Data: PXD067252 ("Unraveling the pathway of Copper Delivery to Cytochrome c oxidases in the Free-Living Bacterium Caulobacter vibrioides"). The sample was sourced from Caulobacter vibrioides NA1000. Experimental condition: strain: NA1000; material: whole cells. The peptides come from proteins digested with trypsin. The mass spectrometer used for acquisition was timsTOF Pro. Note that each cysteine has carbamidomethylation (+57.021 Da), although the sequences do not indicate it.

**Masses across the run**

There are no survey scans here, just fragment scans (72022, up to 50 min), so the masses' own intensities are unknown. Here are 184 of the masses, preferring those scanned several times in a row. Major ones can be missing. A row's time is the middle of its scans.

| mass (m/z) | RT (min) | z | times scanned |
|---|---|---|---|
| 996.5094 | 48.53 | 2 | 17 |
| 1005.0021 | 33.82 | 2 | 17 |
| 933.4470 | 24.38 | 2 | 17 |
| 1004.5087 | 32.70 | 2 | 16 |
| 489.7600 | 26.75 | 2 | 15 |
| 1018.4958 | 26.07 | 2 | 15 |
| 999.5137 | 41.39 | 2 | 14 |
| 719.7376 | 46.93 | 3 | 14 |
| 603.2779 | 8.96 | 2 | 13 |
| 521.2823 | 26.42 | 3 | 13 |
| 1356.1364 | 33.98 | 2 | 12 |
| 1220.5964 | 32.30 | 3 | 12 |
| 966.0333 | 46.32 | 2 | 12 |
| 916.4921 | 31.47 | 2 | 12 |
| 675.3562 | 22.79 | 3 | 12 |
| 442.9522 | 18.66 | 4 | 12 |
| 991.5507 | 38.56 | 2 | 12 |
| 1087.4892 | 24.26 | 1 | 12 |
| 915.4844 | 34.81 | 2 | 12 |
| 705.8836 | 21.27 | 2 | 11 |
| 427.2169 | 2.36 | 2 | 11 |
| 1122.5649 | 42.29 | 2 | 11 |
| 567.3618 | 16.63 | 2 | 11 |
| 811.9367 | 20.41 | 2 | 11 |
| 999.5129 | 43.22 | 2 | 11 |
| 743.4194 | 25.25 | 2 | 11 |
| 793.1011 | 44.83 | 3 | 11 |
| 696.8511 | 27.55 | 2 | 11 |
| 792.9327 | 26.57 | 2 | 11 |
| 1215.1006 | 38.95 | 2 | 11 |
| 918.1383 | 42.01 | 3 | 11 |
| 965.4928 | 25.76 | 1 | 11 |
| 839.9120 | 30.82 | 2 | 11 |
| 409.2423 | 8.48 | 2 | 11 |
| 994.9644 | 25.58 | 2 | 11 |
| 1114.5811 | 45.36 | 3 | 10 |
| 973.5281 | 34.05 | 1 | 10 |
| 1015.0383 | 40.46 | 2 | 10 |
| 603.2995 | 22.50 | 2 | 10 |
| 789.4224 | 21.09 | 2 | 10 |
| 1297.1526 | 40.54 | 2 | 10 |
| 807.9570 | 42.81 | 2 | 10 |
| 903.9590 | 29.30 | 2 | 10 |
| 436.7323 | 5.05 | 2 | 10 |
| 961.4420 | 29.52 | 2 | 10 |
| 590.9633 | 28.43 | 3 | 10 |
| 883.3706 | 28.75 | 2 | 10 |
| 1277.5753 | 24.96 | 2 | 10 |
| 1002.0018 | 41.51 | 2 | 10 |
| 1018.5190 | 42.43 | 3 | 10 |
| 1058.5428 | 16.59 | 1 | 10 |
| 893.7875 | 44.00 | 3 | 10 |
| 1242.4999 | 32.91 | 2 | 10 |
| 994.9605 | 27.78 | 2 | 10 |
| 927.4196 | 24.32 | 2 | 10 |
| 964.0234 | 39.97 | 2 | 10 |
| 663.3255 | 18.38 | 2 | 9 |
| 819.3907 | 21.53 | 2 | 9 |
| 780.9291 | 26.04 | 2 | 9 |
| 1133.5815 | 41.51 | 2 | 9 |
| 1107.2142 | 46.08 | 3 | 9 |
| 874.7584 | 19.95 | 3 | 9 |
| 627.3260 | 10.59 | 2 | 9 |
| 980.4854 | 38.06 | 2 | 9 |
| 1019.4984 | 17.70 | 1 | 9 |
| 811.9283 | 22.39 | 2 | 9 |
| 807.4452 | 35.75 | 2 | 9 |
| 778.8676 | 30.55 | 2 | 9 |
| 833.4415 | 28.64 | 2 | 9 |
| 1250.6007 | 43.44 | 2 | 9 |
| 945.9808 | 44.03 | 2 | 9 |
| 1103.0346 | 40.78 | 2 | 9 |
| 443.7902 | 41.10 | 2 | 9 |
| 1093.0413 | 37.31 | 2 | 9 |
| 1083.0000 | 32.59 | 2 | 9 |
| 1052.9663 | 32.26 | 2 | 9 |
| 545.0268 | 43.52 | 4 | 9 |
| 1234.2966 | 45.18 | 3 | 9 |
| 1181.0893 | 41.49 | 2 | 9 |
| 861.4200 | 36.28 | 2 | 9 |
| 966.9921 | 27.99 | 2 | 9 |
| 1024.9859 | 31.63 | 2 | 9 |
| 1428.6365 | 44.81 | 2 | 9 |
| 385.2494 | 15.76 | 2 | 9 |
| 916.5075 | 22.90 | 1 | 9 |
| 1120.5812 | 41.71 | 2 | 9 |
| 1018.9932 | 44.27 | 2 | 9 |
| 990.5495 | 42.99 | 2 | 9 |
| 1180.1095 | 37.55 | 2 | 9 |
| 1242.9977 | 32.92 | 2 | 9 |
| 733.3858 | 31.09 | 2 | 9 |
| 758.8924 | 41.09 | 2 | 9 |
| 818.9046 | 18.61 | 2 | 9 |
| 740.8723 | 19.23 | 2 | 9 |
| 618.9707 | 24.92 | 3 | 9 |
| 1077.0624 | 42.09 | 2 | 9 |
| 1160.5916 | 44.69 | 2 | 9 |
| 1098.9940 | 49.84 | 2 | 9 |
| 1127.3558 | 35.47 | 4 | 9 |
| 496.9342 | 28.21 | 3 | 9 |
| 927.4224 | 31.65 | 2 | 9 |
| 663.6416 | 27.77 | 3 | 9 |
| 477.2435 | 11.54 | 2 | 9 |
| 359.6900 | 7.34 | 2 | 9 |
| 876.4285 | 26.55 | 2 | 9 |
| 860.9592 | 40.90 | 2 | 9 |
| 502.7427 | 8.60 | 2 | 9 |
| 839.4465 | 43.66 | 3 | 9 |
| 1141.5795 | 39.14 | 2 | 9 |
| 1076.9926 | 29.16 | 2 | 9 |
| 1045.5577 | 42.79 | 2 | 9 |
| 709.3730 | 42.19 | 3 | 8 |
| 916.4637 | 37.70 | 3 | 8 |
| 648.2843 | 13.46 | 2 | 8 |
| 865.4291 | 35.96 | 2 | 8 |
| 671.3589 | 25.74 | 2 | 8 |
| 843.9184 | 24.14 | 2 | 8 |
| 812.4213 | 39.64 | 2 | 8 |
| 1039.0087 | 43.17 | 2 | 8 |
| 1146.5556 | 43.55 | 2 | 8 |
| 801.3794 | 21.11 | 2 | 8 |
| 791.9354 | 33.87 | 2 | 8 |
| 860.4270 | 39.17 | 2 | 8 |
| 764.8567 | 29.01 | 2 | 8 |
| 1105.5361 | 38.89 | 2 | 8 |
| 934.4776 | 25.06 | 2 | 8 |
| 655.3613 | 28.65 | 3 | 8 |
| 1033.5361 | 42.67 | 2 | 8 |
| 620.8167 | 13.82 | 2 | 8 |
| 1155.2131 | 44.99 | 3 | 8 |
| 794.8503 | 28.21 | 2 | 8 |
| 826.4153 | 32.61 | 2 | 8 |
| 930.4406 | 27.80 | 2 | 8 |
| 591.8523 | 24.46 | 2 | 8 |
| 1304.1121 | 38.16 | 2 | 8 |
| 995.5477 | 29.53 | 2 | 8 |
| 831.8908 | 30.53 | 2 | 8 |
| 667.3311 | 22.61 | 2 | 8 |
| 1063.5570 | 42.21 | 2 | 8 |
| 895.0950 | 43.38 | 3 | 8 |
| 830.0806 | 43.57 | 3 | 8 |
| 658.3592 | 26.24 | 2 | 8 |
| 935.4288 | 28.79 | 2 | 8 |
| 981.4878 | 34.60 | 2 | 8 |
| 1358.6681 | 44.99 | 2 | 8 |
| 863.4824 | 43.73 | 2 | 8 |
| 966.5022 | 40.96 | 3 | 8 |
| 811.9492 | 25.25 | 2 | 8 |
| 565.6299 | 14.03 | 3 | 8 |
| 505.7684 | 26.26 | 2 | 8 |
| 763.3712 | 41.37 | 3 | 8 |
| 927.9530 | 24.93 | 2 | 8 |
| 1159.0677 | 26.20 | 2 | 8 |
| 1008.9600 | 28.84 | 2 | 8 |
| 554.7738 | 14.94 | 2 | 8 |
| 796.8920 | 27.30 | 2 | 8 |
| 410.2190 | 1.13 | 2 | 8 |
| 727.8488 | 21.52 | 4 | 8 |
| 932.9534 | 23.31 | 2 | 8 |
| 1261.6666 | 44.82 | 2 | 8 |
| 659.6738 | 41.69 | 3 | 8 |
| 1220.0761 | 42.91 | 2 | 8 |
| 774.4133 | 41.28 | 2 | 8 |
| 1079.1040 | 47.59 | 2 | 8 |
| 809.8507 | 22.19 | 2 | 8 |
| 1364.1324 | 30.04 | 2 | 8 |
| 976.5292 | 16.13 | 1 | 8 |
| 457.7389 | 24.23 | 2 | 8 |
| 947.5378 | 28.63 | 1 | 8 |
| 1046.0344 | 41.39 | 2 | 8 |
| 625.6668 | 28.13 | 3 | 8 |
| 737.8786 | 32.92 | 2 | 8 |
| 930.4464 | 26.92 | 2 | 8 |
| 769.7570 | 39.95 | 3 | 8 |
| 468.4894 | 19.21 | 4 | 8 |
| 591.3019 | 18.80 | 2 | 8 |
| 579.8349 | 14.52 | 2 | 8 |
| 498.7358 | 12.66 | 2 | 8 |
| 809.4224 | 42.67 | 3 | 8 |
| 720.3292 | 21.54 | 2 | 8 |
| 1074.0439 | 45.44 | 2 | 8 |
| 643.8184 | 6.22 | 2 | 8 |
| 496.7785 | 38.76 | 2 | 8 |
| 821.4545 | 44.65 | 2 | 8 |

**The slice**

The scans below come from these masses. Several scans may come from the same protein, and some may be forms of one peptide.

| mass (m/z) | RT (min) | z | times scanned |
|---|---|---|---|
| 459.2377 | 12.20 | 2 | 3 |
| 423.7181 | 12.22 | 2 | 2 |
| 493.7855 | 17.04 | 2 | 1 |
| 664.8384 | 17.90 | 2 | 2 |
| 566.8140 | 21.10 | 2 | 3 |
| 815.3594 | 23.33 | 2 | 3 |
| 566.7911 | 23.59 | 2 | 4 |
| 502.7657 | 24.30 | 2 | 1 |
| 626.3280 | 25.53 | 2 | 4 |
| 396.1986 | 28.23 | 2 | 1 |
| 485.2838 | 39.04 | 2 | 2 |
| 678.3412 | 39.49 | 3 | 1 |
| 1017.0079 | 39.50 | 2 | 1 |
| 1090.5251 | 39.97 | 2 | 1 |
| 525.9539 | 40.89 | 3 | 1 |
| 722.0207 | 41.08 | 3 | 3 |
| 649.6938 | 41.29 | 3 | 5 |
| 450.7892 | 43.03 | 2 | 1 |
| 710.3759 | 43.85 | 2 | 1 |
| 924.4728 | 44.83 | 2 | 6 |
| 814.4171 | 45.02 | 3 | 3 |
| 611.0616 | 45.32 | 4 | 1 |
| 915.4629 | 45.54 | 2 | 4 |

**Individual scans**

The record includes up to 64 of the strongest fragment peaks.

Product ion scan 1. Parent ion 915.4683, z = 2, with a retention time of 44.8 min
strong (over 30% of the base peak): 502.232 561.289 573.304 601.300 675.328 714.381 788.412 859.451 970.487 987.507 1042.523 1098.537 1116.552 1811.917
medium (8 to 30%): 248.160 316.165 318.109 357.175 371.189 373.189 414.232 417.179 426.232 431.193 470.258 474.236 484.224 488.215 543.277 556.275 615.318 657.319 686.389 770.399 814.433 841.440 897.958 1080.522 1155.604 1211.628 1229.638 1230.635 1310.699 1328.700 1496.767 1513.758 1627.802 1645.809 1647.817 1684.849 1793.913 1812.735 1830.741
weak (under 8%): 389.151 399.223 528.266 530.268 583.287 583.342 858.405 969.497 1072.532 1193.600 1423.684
Assignments: 248.160 [y2]; 316.165 [b3]; 318.109 [int(MGE)]; 357.175 [int(LNE)]; 371.189 [int(IEQ)]; 373.189 [b4]; 399.223 [int(GEVI)]; 414.232 [y4-H2O]; 417.179 [int(MGEV)]; 431.193 [int(LMGE)]; 470.258 [int(VIEQ)]; 474.236 [a5]; 484.224 [b5-H2O]; 502.232 [b5]; 543.277 [y5-H2O]; 561.289 [y5]; 573.304 [a6]; 583.287 [b6-H2O]; 601.300 [b6]; 615.318 [y11²⁺]; 657.319 [y6-H2O]; 675.328 [y6]; 686.389 [a7]; 714.381 [b7]; 770.399 [y7-H2O]; 788.412 [y7]; 841.440 [y8-H2O]; 859.451 [y8]; 969.497 [y9-H2O]; 970.487 [y9-NH3]; 987.507 [y9]; 1042.523 [b10]; 1098.537 [y10-H2O]; 1116.552 [y10]; 1155.604 [b11]; 1211.628 [y11-H2O]; 1229.638 [y11]; 1230.635 [y11 13C]; 1310.699 [y12-H2O]; 1328.700 [y12]; 1496.767 [y14-H2O]; 1627.802 [y15-H2O]; 1645.809 [y15]
Proposed peptide: ALMGEVIEQALNETT(-h2o)TK
Confidence: 35%
Alternatives: ALMGEVIEQALNET(-h2o)TTK - 35%; ALMGEVIEQALNE(-h2o)TTTK - 10%
Positional isomers that this scan does not fully resolve.
From: Trigger factor (tig, B8GX17)

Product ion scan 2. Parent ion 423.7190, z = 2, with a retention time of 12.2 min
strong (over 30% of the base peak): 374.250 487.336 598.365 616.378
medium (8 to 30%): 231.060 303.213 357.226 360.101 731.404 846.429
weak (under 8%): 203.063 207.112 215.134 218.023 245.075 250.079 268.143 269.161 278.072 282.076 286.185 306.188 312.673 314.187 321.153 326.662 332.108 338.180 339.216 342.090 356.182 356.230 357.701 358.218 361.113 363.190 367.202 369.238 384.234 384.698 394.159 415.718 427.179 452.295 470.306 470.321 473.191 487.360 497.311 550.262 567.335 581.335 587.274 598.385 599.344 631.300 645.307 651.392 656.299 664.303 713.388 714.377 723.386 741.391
Assignments: 203.063 [a2]; 231.060 [b2]; 245.075 [int(DE)]; 286.185 [y2-NH3]; 303.213 [y2]; 332.108 [a3]; 342.090 [b3-H2O]; 357.226 [y3-NH3]; 360.101 [b3]; 374.250 [y3]; 470.306 [y4-NH3]; 473.191 [b4]; 487.336 [y4]; 598.365 [y5-H2O]; 599.344 [y5-NH3]; 616.378 [y5]; 713.388 [y6-H2O]; 714.377 [y6-NH3]; 731.404 [y6]; 846.429 [precursor]
Proposed peptide: DDELAKR
Confidence: 98%
From: Trigger factor (tig, B8GX17)

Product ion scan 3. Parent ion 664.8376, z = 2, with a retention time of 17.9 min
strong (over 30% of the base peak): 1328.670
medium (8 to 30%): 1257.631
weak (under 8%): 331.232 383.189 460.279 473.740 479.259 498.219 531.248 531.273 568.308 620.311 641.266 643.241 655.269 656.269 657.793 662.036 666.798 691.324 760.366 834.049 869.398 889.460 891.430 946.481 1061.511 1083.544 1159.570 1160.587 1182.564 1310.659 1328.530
Assignments: 331.232 [y3]; 383.189 [b4]; 460.279 [y4]; 473.740 [y9²⁺]; 568.308 [b6]; 620.311 [y12-H2O²⁺]; 869.398 [b9]; 889.460 [y8]; 946.481 [y9]; 1061.511 [y10]; 1160.587 [y11]; 1182.564 [b12]; 1257.631 [y12]; 1328.670 [precursor]
Proposed peptide: APVDGKADDELAK
Confidence: 99%
From: Trigger factor (tig, B8GX17)

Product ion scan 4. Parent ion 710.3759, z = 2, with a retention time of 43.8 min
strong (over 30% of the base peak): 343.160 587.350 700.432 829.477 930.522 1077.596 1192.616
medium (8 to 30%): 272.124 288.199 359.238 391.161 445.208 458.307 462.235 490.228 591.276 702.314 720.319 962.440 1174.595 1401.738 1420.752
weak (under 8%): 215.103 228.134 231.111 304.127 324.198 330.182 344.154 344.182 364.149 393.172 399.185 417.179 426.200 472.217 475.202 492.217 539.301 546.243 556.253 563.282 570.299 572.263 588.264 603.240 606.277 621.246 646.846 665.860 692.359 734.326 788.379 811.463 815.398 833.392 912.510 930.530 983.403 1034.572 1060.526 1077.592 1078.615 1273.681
Assignments: 215.103 [int(VD)]; 228.134 [b3]; 272.124 [int(GVD)]; 288.199 [y2]; 343.160 [b4]; 344.182 [int(TEL)]; 359.238 [y3]; 364.149 [int(DFT)]; 458.307 [y4]; 462.235 [a5]; 472.217 [b5-H2O]; 490.228 [b5]; 539.301 [y9²⁺]; 563.282 [a6]; 587.350 [y5]; 591.276 [b6]; 665.860 [y12-H2O²⁺]; 700.432 [y6]; 702.314 [b7-H2O]; 720.319 [b7]; 811.463 [y7-H2O]; 815.398 [b8-H2O]; 829.477 [y7]; 833.392 [b8]; 912.510 [y8-H2O]; 930.522 [y8]; 962.440 [b9]; 1077.596 [y9]; 1174.595 [y10-H2O]; 1192.616 [y10]; 1273.681 [y11-H2O]
Proposed peptide: AGVDFTELEVALR
Confidence: 99%
From: Glutathione S-transferase (CCNA_02569, A0A0H3CA44)

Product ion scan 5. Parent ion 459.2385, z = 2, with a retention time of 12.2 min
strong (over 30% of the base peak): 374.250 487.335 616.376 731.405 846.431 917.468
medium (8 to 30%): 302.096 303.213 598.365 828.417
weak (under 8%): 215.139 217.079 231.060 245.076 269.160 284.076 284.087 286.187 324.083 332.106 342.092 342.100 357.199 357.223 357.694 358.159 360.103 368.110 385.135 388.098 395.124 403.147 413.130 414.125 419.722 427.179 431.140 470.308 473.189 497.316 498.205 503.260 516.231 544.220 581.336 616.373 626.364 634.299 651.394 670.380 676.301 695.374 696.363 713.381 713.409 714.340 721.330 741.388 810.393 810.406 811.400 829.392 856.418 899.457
Against scan 2, this peptide measures about 71.04 Da heavier. The peaks in common include that scan's y2, y3, y4, y5 and y6. Shifted by that mass: that scan's b2 to 302.096 (b3 here), b3 to 431.140 (b4 here), b4 to 544.220 (b5 here).
Assignments: 231.060 [int(DD)]; 245.076 [int(DE)]; 284.087 [b3-H2O]; 286.187 [y2-NH3]; 302.096 [b3]; 303.213 [y2]; 342.092 [int(DDE-H2O)]; 357.199 [y6-H2O²⁺]; 357.223 [y3-NH3]; 357.694 [y6-NH3²⁺]; 358.159 [int(DEL)]; 360.103 [int(DDE)]; 374.250 [y3]; 403.147 [a4]; 413.130 [b4-H2O]; 431.140 [b4]; 470.308 [y4-NH3]; 473.189 [int(DDEL)]; 487.335 [y4]; 516.231 [a5]; 544.220 [b5]; 598.365 [y5-H2O]; 616.376 [y5]; 731.405 [y6]; 828.417 [y7-H2O]; 829.392 [y7-NH3]; 846.431 [y7]; 917.468 [precursor]
Proposed peptide: ADDELAKR
Confidence: 99%
From: Trigger factor (tig, B8GX17)

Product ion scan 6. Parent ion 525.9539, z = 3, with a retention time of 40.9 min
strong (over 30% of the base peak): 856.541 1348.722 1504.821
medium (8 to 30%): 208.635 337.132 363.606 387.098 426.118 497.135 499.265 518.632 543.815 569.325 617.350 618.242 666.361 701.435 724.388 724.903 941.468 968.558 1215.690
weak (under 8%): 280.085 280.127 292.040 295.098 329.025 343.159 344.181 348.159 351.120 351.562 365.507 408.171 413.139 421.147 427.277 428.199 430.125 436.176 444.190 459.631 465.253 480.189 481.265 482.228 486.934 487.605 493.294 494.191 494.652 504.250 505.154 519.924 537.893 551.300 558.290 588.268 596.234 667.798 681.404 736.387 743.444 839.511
Against scan 4, the neutral mass is about 156.10 Da heavier. Recurring here: that scan's b4. Shifted by that mass, divided by the ion's charge: that scan's y5 to 743.444 (y6 here), y6 to 856.541 (y7 here), y9²⁺ to 617.350 (y10²⁺ here), y10 to 1348.722 (y11 here).
Assignments: 343.159 [b4]; 344.181 [int(TEL)]; 427.277 [y3-NH3]; 493.294 [y8²⁺]; 543.815 [y9²⁺]; 617.350 [y10²⁺]; 666.361 [y11-NH3²⁺]; 724.388 [y12²⁺]; 743.444 [y6]; 839.511 [y7-NH3]; 856.541 [y7]; 968.558 [y8-NH3]; 1215.690 [y10-H2O]; 1348.722 [y11]; 1504.821 [y13]
Proposed peptide: AGVDFTELEVALRR
Confidence: 99%
From: Glutathione S-transferase (CCNA_02569, A0A0H3CA44)

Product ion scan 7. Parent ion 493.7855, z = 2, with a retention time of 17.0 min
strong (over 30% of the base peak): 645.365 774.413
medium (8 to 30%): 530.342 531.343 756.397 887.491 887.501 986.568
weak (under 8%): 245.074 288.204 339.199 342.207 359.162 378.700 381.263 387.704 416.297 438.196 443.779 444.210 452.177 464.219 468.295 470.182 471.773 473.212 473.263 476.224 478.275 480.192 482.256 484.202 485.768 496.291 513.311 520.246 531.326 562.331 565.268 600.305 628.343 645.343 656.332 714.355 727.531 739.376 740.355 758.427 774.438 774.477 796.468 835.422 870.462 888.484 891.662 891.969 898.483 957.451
Assignments: 245.074 [int(ED)]; 288.204 [y2]; 342.207 [b3]; 378.700 [y6-H2O²⁺]; 387.704 [y6²⁺]; 416.297 [y3]; 513.311 [y4-NH3]; 530.342 [y4]; 628.343 [y5-NH3]; 645.365 [y5]; 756.397 [y6-H2O]; 774.413 [y6]; 870.462 [y7-NH3]; 887.491 [y7]; 986.568 [precursor]
Proposed peptide: VLEDNKLR
Confidence: 99%
From: Trigger factor (tig, B8GX17)

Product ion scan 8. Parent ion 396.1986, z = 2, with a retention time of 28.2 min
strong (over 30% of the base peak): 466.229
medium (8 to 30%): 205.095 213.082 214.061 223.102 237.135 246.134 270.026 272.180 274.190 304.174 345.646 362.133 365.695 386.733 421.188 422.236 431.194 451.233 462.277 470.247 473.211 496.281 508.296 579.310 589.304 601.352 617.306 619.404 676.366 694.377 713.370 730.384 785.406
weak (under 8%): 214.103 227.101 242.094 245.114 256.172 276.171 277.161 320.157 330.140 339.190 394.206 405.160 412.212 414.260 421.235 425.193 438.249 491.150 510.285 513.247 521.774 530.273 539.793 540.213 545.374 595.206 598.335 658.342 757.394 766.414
Assignments: 245.114 [y2-NH3]; 466.229 [y4]; 579.310 [y5]; 676.366 [y6]
Proposed peptide: DPLGFDK
Confidence: 90%
From: Alanine racemase (CCNA_03204, A0A0H3CCM6)

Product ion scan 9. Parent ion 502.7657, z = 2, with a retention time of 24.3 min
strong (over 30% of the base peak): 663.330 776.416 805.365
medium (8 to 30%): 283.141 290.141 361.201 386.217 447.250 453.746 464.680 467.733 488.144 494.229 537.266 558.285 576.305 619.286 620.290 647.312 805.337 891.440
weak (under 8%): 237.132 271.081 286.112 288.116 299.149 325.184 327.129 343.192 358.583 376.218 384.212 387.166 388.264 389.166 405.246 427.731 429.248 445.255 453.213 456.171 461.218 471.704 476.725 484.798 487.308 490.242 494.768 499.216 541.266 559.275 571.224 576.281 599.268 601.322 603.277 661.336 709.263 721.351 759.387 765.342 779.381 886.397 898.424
Assignments: 288.116 [int(SEA)]; 376.218 [y3]; 389.166 [int(SEAT)]; 429.248 [y4-H2O]; 447.250 [y4]; 558.285 [b5]; 559.275 [y5-NH3]; 576.305 [y5]; 663.330 [y6]; 759.387 [y7-NH3]; 776.416 [y7]; 891.440 [y8]
Proposed peptide: LDLSEATQK
Confidence: 99%
From: Glutathione S-transferase (CCNA_02569, A0A0H3CA44)

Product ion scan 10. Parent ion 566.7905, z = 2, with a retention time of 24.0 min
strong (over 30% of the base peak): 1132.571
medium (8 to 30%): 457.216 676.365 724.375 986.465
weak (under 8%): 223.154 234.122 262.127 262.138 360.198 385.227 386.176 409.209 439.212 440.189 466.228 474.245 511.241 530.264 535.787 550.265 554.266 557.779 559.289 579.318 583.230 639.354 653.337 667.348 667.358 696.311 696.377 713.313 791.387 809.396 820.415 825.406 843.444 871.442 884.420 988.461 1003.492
Compared with scan 8, the neutral mass is about 341.18 Da heavier. Recurring here: scan 8's y4, y5 and y6.
Assignments: 262.138 [y2]; 386.176 [int(GGRD)]; 409.209 [y3]; 439.212 [b5-H2O]; 440.189 [b5-NH3]; 457.216 [b5]; 466.228 [y4]; 474.245 [y8²⁺]; 554.266 [b6]; 557.779 [precursor-H2O²⁺]; 579.318 [y5]; 639.354 [a7]; 667.348 [b7]; 676.365 [y6]; 696.377 [a8]; 724.375 [b8]; 791.387 [y7]; 843.444 [a9]; 871.442 [b9]; 986.465 [b10]; 1132.571 [precursor]
Proposed peptide: AGGRDPLGFDK
Confidence: 99%
From: Alanine racemase (CCNA_03204, A0A0H3CCM6)

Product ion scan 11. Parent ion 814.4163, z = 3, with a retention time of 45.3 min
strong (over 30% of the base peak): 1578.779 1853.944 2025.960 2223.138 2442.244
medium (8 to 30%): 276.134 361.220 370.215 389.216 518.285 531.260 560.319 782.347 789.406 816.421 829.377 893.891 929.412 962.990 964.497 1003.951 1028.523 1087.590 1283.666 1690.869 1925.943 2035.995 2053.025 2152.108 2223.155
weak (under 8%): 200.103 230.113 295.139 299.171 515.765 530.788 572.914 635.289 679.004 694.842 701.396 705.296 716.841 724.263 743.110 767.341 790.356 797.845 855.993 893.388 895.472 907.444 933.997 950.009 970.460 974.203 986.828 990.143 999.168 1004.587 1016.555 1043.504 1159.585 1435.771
Assignments: 276.134 [b3]; 299.171 [int(GLQ)]; 361.220 [a4]; 389.216 [b4]; 789.406 [y13²⁺]; 962.990 [y16²⁺]; 1690.869 [y14]; 1853.944 [y15]; 2035.995 [y17-NH3]; 2053.025 [y17]; 2223.138 [y19]
Proposed peptide: FAGLQAYLGHLQHM(ox)DDIALRR
Confidence: 60%
Alternatives: FAGLQAYLGHLQHMDDLDLRK - 20%
The evidence is split between these peptides.

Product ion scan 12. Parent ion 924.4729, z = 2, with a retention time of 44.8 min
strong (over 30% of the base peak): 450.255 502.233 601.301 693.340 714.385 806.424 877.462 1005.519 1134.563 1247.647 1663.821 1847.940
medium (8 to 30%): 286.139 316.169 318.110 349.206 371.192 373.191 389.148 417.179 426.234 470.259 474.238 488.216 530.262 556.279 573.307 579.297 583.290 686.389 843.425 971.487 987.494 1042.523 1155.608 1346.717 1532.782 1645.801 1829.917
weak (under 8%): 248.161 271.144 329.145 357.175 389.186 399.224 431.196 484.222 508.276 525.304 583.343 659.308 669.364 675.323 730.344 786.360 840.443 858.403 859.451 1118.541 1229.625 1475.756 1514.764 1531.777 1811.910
Assignments: 248.161 [y2]; 286.139 [int(GEV)]; 316.169 [b3]; 318.110 [int(MGE)]; 329.145 [int(EQA)]; 349.206 [y3]; 357.175 [int(LNE)]; 371.192 [int(IEQ)]; 373.191 [b4]; 399.224 [int(GEVI)]; 417.179 [int(MGEV)]; 431.196 [int(LMGE)]; 450.255 [y4]; 470.259 [int(VIEQ)]; 474.238 [a5]; 484.222 [b5-H2O]; 502.233 [b5]; 573.307 [a6]; 579.297 [y5]; 583.290 [b6-H2O]; 601.301 [b6]; 686.389 [a7]; 693.340 [y6]; 714.385 [b7]; 806.424 [y7]; 843.425 [b8]; 859.451 [y8-H2O]; 877.462 [y8]; 971.487 [b9]; 1005.519 [y9]; 1042.523 [b10]; 1134.563 [y10]; 1155.608 [b11]; 1229.625 [y11-H2O]; 1247.647 [y11]; 1346.717 [y12]; 1475.756 [y13]; 1514.764 [y14-H2O]; 1532.782 [y14]; 1645.801 [y15-H2O]; 1663.821 [y15]; 1847.940 [precursor]
Proposed peptide: ALMGEVIEQALNETTTK
Confidence: 99%
From: Trigger factor (tig, B8GX17)

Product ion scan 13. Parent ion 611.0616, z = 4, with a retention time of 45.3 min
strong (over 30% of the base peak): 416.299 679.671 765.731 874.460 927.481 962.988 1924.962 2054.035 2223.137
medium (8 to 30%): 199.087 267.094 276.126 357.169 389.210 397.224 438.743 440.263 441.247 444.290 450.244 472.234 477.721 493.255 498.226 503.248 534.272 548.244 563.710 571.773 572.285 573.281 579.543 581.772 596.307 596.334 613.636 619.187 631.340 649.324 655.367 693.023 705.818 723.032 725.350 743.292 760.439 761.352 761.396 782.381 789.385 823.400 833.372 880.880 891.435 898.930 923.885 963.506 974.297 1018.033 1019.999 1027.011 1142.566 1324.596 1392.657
Assignments: 416.299 [y3]; 503.248 [y8²⁺]; 765.731 [b20³⁺]; 789.385 [y13²⁺]; 874.460 [y7]; 927.481 [y15²⁺]; 962.988 [y16²⁺]; 1018.033 [y17-H2O²⁺]; 1027.011 [y17²⁺]; 1142.566 [y9]; 1924.962 [y16]; 2223.137 [y19]
Proposed peptide: FAGLQAYLGHLQHMDDLDLRK
Confidence: 99%
From: Alanine racemase (CCNA_03204, A0A0H3CCM6)

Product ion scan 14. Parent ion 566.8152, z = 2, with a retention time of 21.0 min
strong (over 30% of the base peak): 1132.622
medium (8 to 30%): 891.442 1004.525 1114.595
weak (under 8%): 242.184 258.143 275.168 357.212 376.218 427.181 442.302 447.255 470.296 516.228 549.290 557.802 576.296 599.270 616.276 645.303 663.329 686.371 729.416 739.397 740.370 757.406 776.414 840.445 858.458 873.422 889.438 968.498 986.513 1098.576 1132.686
Against scan 9, the neutral mass is about 128.10 Da heavier. Recurring here: scan 9's y3, y4, y5, y6, y7 and y8. Shifted by that mass: that scan's b5 to 686.371 (b6 here).
Assignments: 242.184 [b2]; 258.143 [y2-NH3]; 275.168 [y2]; 357.212 [b3]; 376.218 [y3]; 442.302 [a4]; 447.255 [y4]; 470.296 [b4]; 557.802 [precursor-H2O²⁺]; 576.296 [y5]; 663.329 [y6]; 686.371 [b6]; 729.416 [a7]; 739.397 [b7-H2O]; 757.406 [b7]; 776.414 [y7]; 840.445 [b8-H2O]; 858.458 [b8]; 873.422 [y8-H2O]; 891.442 [y8]; 968.498 [b9-H2O]; 986.513 [b9]; 1004.525 [y9]; 1132.622 [precursor]
Proposed peptide: KLDLSEATQK
Confidence: 99%
From: Glutathione S-transferase (CCNA_02569, A0A0H3CA44)

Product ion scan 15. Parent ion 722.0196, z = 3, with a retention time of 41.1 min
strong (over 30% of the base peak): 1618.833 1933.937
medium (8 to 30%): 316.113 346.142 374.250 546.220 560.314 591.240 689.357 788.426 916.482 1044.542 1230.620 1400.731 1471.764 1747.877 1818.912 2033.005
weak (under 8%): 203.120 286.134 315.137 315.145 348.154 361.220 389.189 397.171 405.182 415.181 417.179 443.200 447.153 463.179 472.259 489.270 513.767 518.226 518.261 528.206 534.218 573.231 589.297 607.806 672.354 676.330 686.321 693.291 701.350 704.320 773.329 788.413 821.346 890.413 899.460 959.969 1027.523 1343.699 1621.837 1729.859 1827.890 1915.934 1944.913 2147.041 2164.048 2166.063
Assignments: 203.120 [a2]; 315.145 [int(WQ)]; 316.113 [int(DAE)]; 346.142 [b3]; 348.154 [int(AEF)]; 374.250 [y3]; 415.181 [int(VDAE)]; 417.179 [b4]; 443.200 [int(WQQ)]; 463.179 [int(DAEF)]; 513.767 [y9-H2O²⁺]; 518.226 [a5]; 528.206 [b5-H2O]; 546.220 [b5]; 560.314 [y5]; 672.354 [y11²⁺]; 689.357 [y6]; 693.291 [b6]; 788.426 [y7]; 821.346 [b8]; 899.460 [y8-NH3]; 916.482 [y8]; 1027.523 [y9-NH3]; 1044.542 [y9]; 1230.620 [y10]; 1343.699 [y11]; 1400.731 [y12]; 1471.764 [y13]; 1618.833 [y14]; 1729.859 [y15-H2O]; 1747.877 [y15]; 1818.912 [y16]; 1915.934 [y17-H2O]; 1933.937 [y17]; 2033.005 [y18]; 2164.048 [precursor]
Proposed peptide: MVDAEFAGIWQQVEADKAR
Confidence: 99%
From: Trigger factor (tig, B8GX17)

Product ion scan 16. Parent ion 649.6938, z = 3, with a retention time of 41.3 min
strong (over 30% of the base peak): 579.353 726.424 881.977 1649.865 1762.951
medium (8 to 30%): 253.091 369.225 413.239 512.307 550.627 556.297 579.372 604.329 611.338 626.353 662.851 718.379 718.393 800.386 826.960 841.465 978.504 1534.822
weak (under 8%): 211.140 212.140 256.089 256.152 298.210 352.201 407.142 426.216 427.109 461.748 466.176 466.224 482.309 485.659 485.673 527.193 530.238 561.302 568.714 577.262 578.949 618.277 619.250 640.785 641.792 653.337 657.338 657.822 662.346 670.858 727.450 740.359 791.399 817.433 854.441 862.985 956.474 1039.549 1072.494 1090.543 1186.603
Assignments: 253.091 [int(HD)]; 298.210 [b3]; 352.201 [y3-NH3]; 369.225 [y3]; 413.239 [b4]; 482.309 [y4]; 512.307 [b5]; 550.627 [y14³⁺]; 579.353 [y5]; 604.329 [y10²⁺]; 611.338 [b11²⁺]; 653.337 [y11-NH3²⁺]; 718.393 [y12²⁺]; 726.424 [y6]; 841.465 [b8]; 881.977 [y15²⁺]; 978.504 [y8]; 1534.822 [y13]; 1649.865 [y14]; 1762.951 [y15]
Proposed peptide: ALLDVLDTKHDFPLPPR
Confidence: 99%
From: Trigger factor (tig, B8GX17)

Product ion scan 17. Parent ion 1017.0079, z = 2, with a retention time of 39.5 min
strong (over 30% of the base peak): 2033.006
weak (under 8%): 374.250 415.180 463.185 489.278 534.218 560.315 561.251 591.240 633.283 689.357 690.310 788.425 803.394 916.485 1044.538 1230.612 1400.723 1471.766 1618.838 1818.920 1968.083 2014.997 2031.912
Against scan 15, the neutral mass is about 131.04 Da lighter. The peaks in common include that scan's y7, y8, y9, y10, y12, y13, y14 and y16. Shifted by that mass: that scan's b5 to 415.180 (b4 here), b8 to 690.310 (b7 here).
Assignments: 374.250 [y3]; 415.180 [b4]; 463.185 [int(DAEF)]; 489.278 [y4]; 560.315 [y5]; 633.283 [b6]; 689.357 [y6]; 690.310 [b7]; 788.425 [y7]; 803.394 [b8]; 916.485 [y8]; 1044.538 [y9]; 1230.612 [y10]; 1400.723 [y12]; 1471.766 [y13]; 1618.838 [y14]; 1818.920 [y16]; 2033.006 [precursor]
Proposed peptide: VDAEFAGIWQQVEADKAR
Confidence: 99%
From: Trigger factor (tig, B8GX17)

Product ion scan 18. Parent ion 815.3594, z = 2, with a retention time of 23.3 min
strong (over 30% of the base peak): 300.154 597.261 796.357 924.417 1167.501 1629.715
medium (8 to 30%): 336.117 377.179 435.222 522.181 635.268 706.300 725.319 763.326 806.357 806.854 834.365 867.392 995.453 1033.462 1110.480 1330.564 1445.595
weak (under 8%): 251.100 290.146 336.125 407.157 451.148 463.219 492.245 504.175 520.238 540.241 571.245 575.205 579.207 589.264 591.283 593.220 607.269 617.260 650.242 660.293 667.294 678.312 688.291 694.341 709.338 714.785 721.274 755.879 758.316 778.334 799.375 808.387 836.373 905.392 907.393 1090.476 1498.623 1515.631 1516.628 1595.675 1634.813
Assignments: 251.100 [int(YS)]; 290.146 [y2]; 300.154 [b3]; 336.117 [int(DYG)]; 377.179 [y3]; 407.157 [int(ADYG)]; 435.222 [a4]; 451.148 [int(DYGD)]; 463.219 [b4]; 492.245 [a5]; 520.238 [b5]; 540.241 [y4]; 597.261 [y5]; 607.269 [a6]; 617.260 [b6-H2O]; 635.268 [b6]; 678.312 [a7]; 688.291 [b7-H2O]; 706.300 [b7]; 714.785 [y14-NH3²⁺]; 725.319 [y6]; 763.326 [b8]; 796.357 [y7]; 806.357 [precursor-H2O²⁺]; 806.854 [precursor-NH3²⁺]; 834.365 [b9]; 867.392 [y8]; 905.392 [b10]; 907.393 [y9-NH3]; 924.417 [y9]; 995.453 [y10]; 1033.462 [b11]; 1090.476 [b12]; 1110.480 [y11]; 1167.501 [y12]; 1330.564 [y13]; 1445.595 [y14]; 1498.623 [y15-H2O]; 1516.628 [y15]; 1629.715 [precursor]
Proposed peptide: LADYGDAGAAQGYSDR
Confidence: 99%
From: Glutathione S-transferase (CCNA_02569, A0A0H3CA44)

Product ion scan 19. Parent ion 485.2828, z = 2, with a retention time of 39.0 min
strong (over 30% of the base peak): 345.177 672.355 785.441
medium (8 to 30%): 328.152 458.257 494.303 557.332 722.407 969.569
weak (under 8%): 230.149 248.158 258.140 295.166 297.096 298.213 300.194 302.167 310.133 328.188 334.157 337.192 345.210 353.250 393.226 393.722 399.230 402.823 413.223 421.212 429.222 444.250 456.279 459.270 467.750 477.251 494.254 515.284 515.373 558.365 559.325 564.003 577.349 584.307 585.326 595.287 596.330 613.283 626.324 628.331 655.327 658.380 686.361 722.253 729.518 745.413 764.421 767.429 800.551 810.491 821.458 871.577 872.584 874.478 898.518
Against scan 16, the neutral mass is about 977.51 Da lighter. Shared peaks include scan 16's b3. Shifted by that mass, divided by the ion's charge: that scan's y14 to 672.355 (y6 here), y15 to 785.441 (y7 here), y15²⁺ to 393.226 (y7²⁺ here).
Assignments: 230.149 [y2-H2O]; 248.158 [y2]; 298.213 [b3]; 328.152 [y3-NH3]; 328.188 [int(LDV)]; 345.177 [y3]; 393.226 [y7²⁺]; 458.257 [y4]; 494.303 [b5-H2O]; 557.332 [y5]; 655.327 [y6-NH3]; 672.355 [y6]; 722.407 [b7]; 767.429 [y7-H2O]; 785.441 [y7]; 898.518 [y8]
Proposed peptide: ALLDVLD(-h2o)TK
Confidence: 75%
Alternatives: ALLDVLDT(-h2o)K - 15%
Positional isomers that this scan does not fully resolve.
From: Trigger factor (tig, B8GX17)

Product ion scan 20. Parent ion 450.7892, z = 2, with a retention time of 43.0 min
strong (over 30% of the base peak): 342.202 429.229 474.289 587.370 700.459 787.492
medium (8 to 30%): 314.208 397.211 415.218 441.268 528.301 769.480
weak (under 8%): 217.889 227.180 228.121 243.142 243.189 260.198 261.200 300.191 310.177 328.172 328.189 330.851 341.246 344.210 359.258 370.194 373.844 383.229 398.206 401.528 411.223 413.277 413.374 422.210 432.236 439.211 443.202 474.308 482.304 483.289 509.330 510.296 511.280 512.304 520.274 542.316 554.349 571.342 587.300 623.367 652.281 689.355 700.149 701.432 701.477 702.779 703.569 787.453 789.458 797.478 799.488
Assignments: 260.198 [y2]; 314.208 [b3]; 342.202 [int(LID)]; 359.258 [y3]; 441.268 [int(LIDV)]; 474.289 [y4]; 542.316 [b5]; 587.370 [y5]; 623.367 [b6-H2O]; 700.459 [y6]; 769.480 [y7-H2O]; 787.492 [y7]
Proposed peptide: LSLIDVLK
Confidence: 99%
From: Alanine racemase (CCNA_03204, A0A0H3CCM6)

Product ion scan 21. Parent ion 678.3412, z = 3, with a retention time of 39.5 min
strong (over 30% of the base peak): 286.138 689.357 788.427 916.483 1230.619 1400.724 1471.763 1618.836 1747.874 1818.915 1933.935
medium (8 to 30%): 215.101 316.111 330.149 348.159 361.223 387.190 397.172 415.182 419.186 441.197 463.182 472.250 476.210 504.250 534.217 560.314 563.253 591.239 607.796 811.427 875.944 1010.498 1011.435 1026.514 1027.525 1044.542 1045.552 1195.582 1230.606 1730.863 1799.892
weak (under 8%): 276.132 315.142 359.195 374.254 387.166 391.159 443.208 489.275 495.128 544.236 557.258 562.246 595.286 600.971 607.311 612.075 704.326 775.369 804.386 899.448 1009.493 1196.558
The same neutral mass as scan 17, at another charge and at about the same time. Shared peaks include that scan's y7, y8, y9, y10, y12, y13, y14 and y16.
Assignments: 215.101 [b2]; 276.132 [int(FAG)]; 286.138 [b3]; 315.142 [int(WQ)]; 316.111 [int(DAE)]; 374.254 [y3]; 387.190 [a4]; 397.172 [b4-H2O]; 415.182 [b4]; 463.182 [int(DAEF)]; 472.250 [y4-NH3]; 489.275 [y4]; 544.236 [b5-H2O]; 560.314 [y5]; 562.246 [b5]; 689.357 [y6]; 788.427 [y7]; 899.448 [y8-NH3]; 916.483 [y8]; 1044.542 [y9]; 1230.619 [y10]; 1400.724 [y12]; 1471.763 [y13]; 1618.836 [y14]; 1747.874 [y15]; 1818.915 [y16]; 1933.935 [y17]
Proposed peptide: VDAEFAGIWQQVEADKAR
Confidence: 99%
From: Trigger factor (tig, B8GX17)

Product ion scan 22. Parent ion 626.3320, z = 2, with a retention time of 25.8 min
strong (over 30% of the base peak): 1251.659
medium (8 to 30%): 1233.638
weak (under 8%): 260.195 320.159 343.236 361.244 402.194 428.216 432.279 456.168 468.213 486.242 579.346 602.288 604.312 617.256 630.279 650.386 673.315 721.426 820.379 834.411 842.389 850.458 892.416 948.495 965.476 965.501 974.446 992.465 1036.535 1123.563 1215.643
Assignments: 260.195 [y2]; 320.159 [int(FAT)]; 343.236 [y3-H2O]; 361.244 [y3]; 402.194 [b4]; 432.279 [y4]; 579.346 [y5]; 602.288 [b6]; 650.386 [y6]; 673.315 [b7]; 721.426 [y7]; 820.379 [b8]; 850.458 [y8]; 965.501 [y9]; 974.446 [b10-H2O]; 992.465 [b10]; 1036.535 [y10]; 1123.563 [y11]; 1251.659 [precursor]
Proposed peptide: KSADEAAFATLK
Confidence: 99%
From: Alanine racemase (CCNA_03204, A0A0H3CCM6)

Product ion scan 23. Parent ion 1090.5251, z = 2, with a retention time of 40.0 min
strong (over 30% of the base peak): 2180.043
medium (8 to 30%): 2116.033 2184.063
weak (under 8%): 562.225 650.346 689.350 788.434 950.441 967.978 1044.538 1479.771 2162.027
Compared with scan 15, the neutral mass is about 16.00 Da heavier. Recurring here: scan 15's y7 and y9. Shifted by that mass: that scan's b5 to 562.225.
Assignments: 562.225 [b5]; 788.434 [y7]; 950.441 [b9]; 967.978 [b17²⁺]; 1044.538 [y9]
Proposed peptide: M(ox)VDAEFAGIWQQVEADKAR
Confidence: 90%
From: Trigger factor (tig, B8GX17)

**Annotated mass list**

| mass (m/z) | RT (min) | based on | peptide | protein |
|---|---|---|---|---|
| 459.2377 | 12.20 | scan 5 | ADDELAKR | tig |
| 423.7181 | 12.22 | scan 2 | DDELAKR | tig |
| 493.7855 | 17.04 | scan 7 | VLEDNKLR | tig |
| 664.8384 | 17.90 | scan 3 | APVDGKADDELAK | tig |
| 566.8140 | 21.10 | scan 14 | KLDLSEATQK | Glutathione S-transferase (A0A0H3CA44) |
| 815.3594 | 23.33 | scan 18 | LADYGDAGAAQGYSDR | Glutathione S-transferase (A0A0H3CA44) |
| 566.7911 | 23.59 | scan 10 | AGGRDPLGFDK | Alanine racemase (A0A0H3CCM6) |
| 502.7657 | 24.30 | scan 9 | LDLSEATQK | Glutathione S-transferase (A0A0H3CA44) |
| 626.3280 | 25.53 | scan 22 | KSADEAAFATLK | Alanine racemase (A0A0H3CCM6) |
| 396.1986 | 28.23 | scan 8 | DPLGFDK | Alanine racemase (A0A0H3CCM6) |
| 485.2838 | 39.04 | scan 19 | ALLDVLD(-h2o)TK (site uncertain) | tig |
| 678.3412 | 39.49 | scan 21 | VDAEFAGIWQQVEADKAR | tig |
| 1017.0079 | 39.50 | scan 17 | VDAEFAGIWQQVEADKAR | tig |
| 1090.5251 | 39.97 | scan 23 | M(ox)VDAEFAGIWQQVEADKAR | tig |
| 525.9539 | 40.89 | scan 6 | AGVDFTELEVALRR | Glutathione S-transferase (A0A0H3CA44) |
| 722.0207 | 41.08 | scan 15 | MVDAEFAGIWQQVEADKAR | tig |
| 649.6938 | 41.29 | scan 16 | ALLDVLDTKHDFPLPPR | tig |
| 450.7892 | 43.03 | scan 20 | LSLIDVLK | Alanine racemase (A0A0H3CCM6) |
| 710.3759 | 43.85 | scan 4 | AGVDFTELEVALR | Glutathione S-transferase (A0A0H3CA44) |
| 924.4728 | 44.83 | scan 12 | ALMGEVIEQALNETTTK | tig |
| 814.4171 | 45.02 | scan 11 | FAGLQAYLGHLQHM(ox)DDIALRR (uncertain) | - |
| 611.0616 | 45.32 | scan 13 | FAGLQAYLGHLQHMDDLDLRK | Alanine racemase (A0A0H3CCM6) |
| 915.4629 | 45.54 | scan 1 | ALMGEVIEQALNETT(-h2o)TK (site uncertain) | tig |

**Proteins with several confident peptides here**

- Scans 1, 2, 3, 5, 7, 12, 15, 16, 17, 19, 21 and 23: 9 peptides of Trigger factor (tig, B8GX17). These scans cover residues 61-85, 250-263 and 295-330 of its 452 residues.
- Scans 4, 6, 9, 14 and 18: 5 peptides of Glutathione S-transferase (CCNA_02569, A0A0H3CA44). These scans cover residues 24-37, 122-131 and 177-192 of its 209 residues.
- Scans 8, 10, 13, 20 and 22: 5 peptides of Alanine racemase (CCNA_03204, A0A0H3CCM6). These scans cover residues 171-202 and 323-341 of its 402 residues.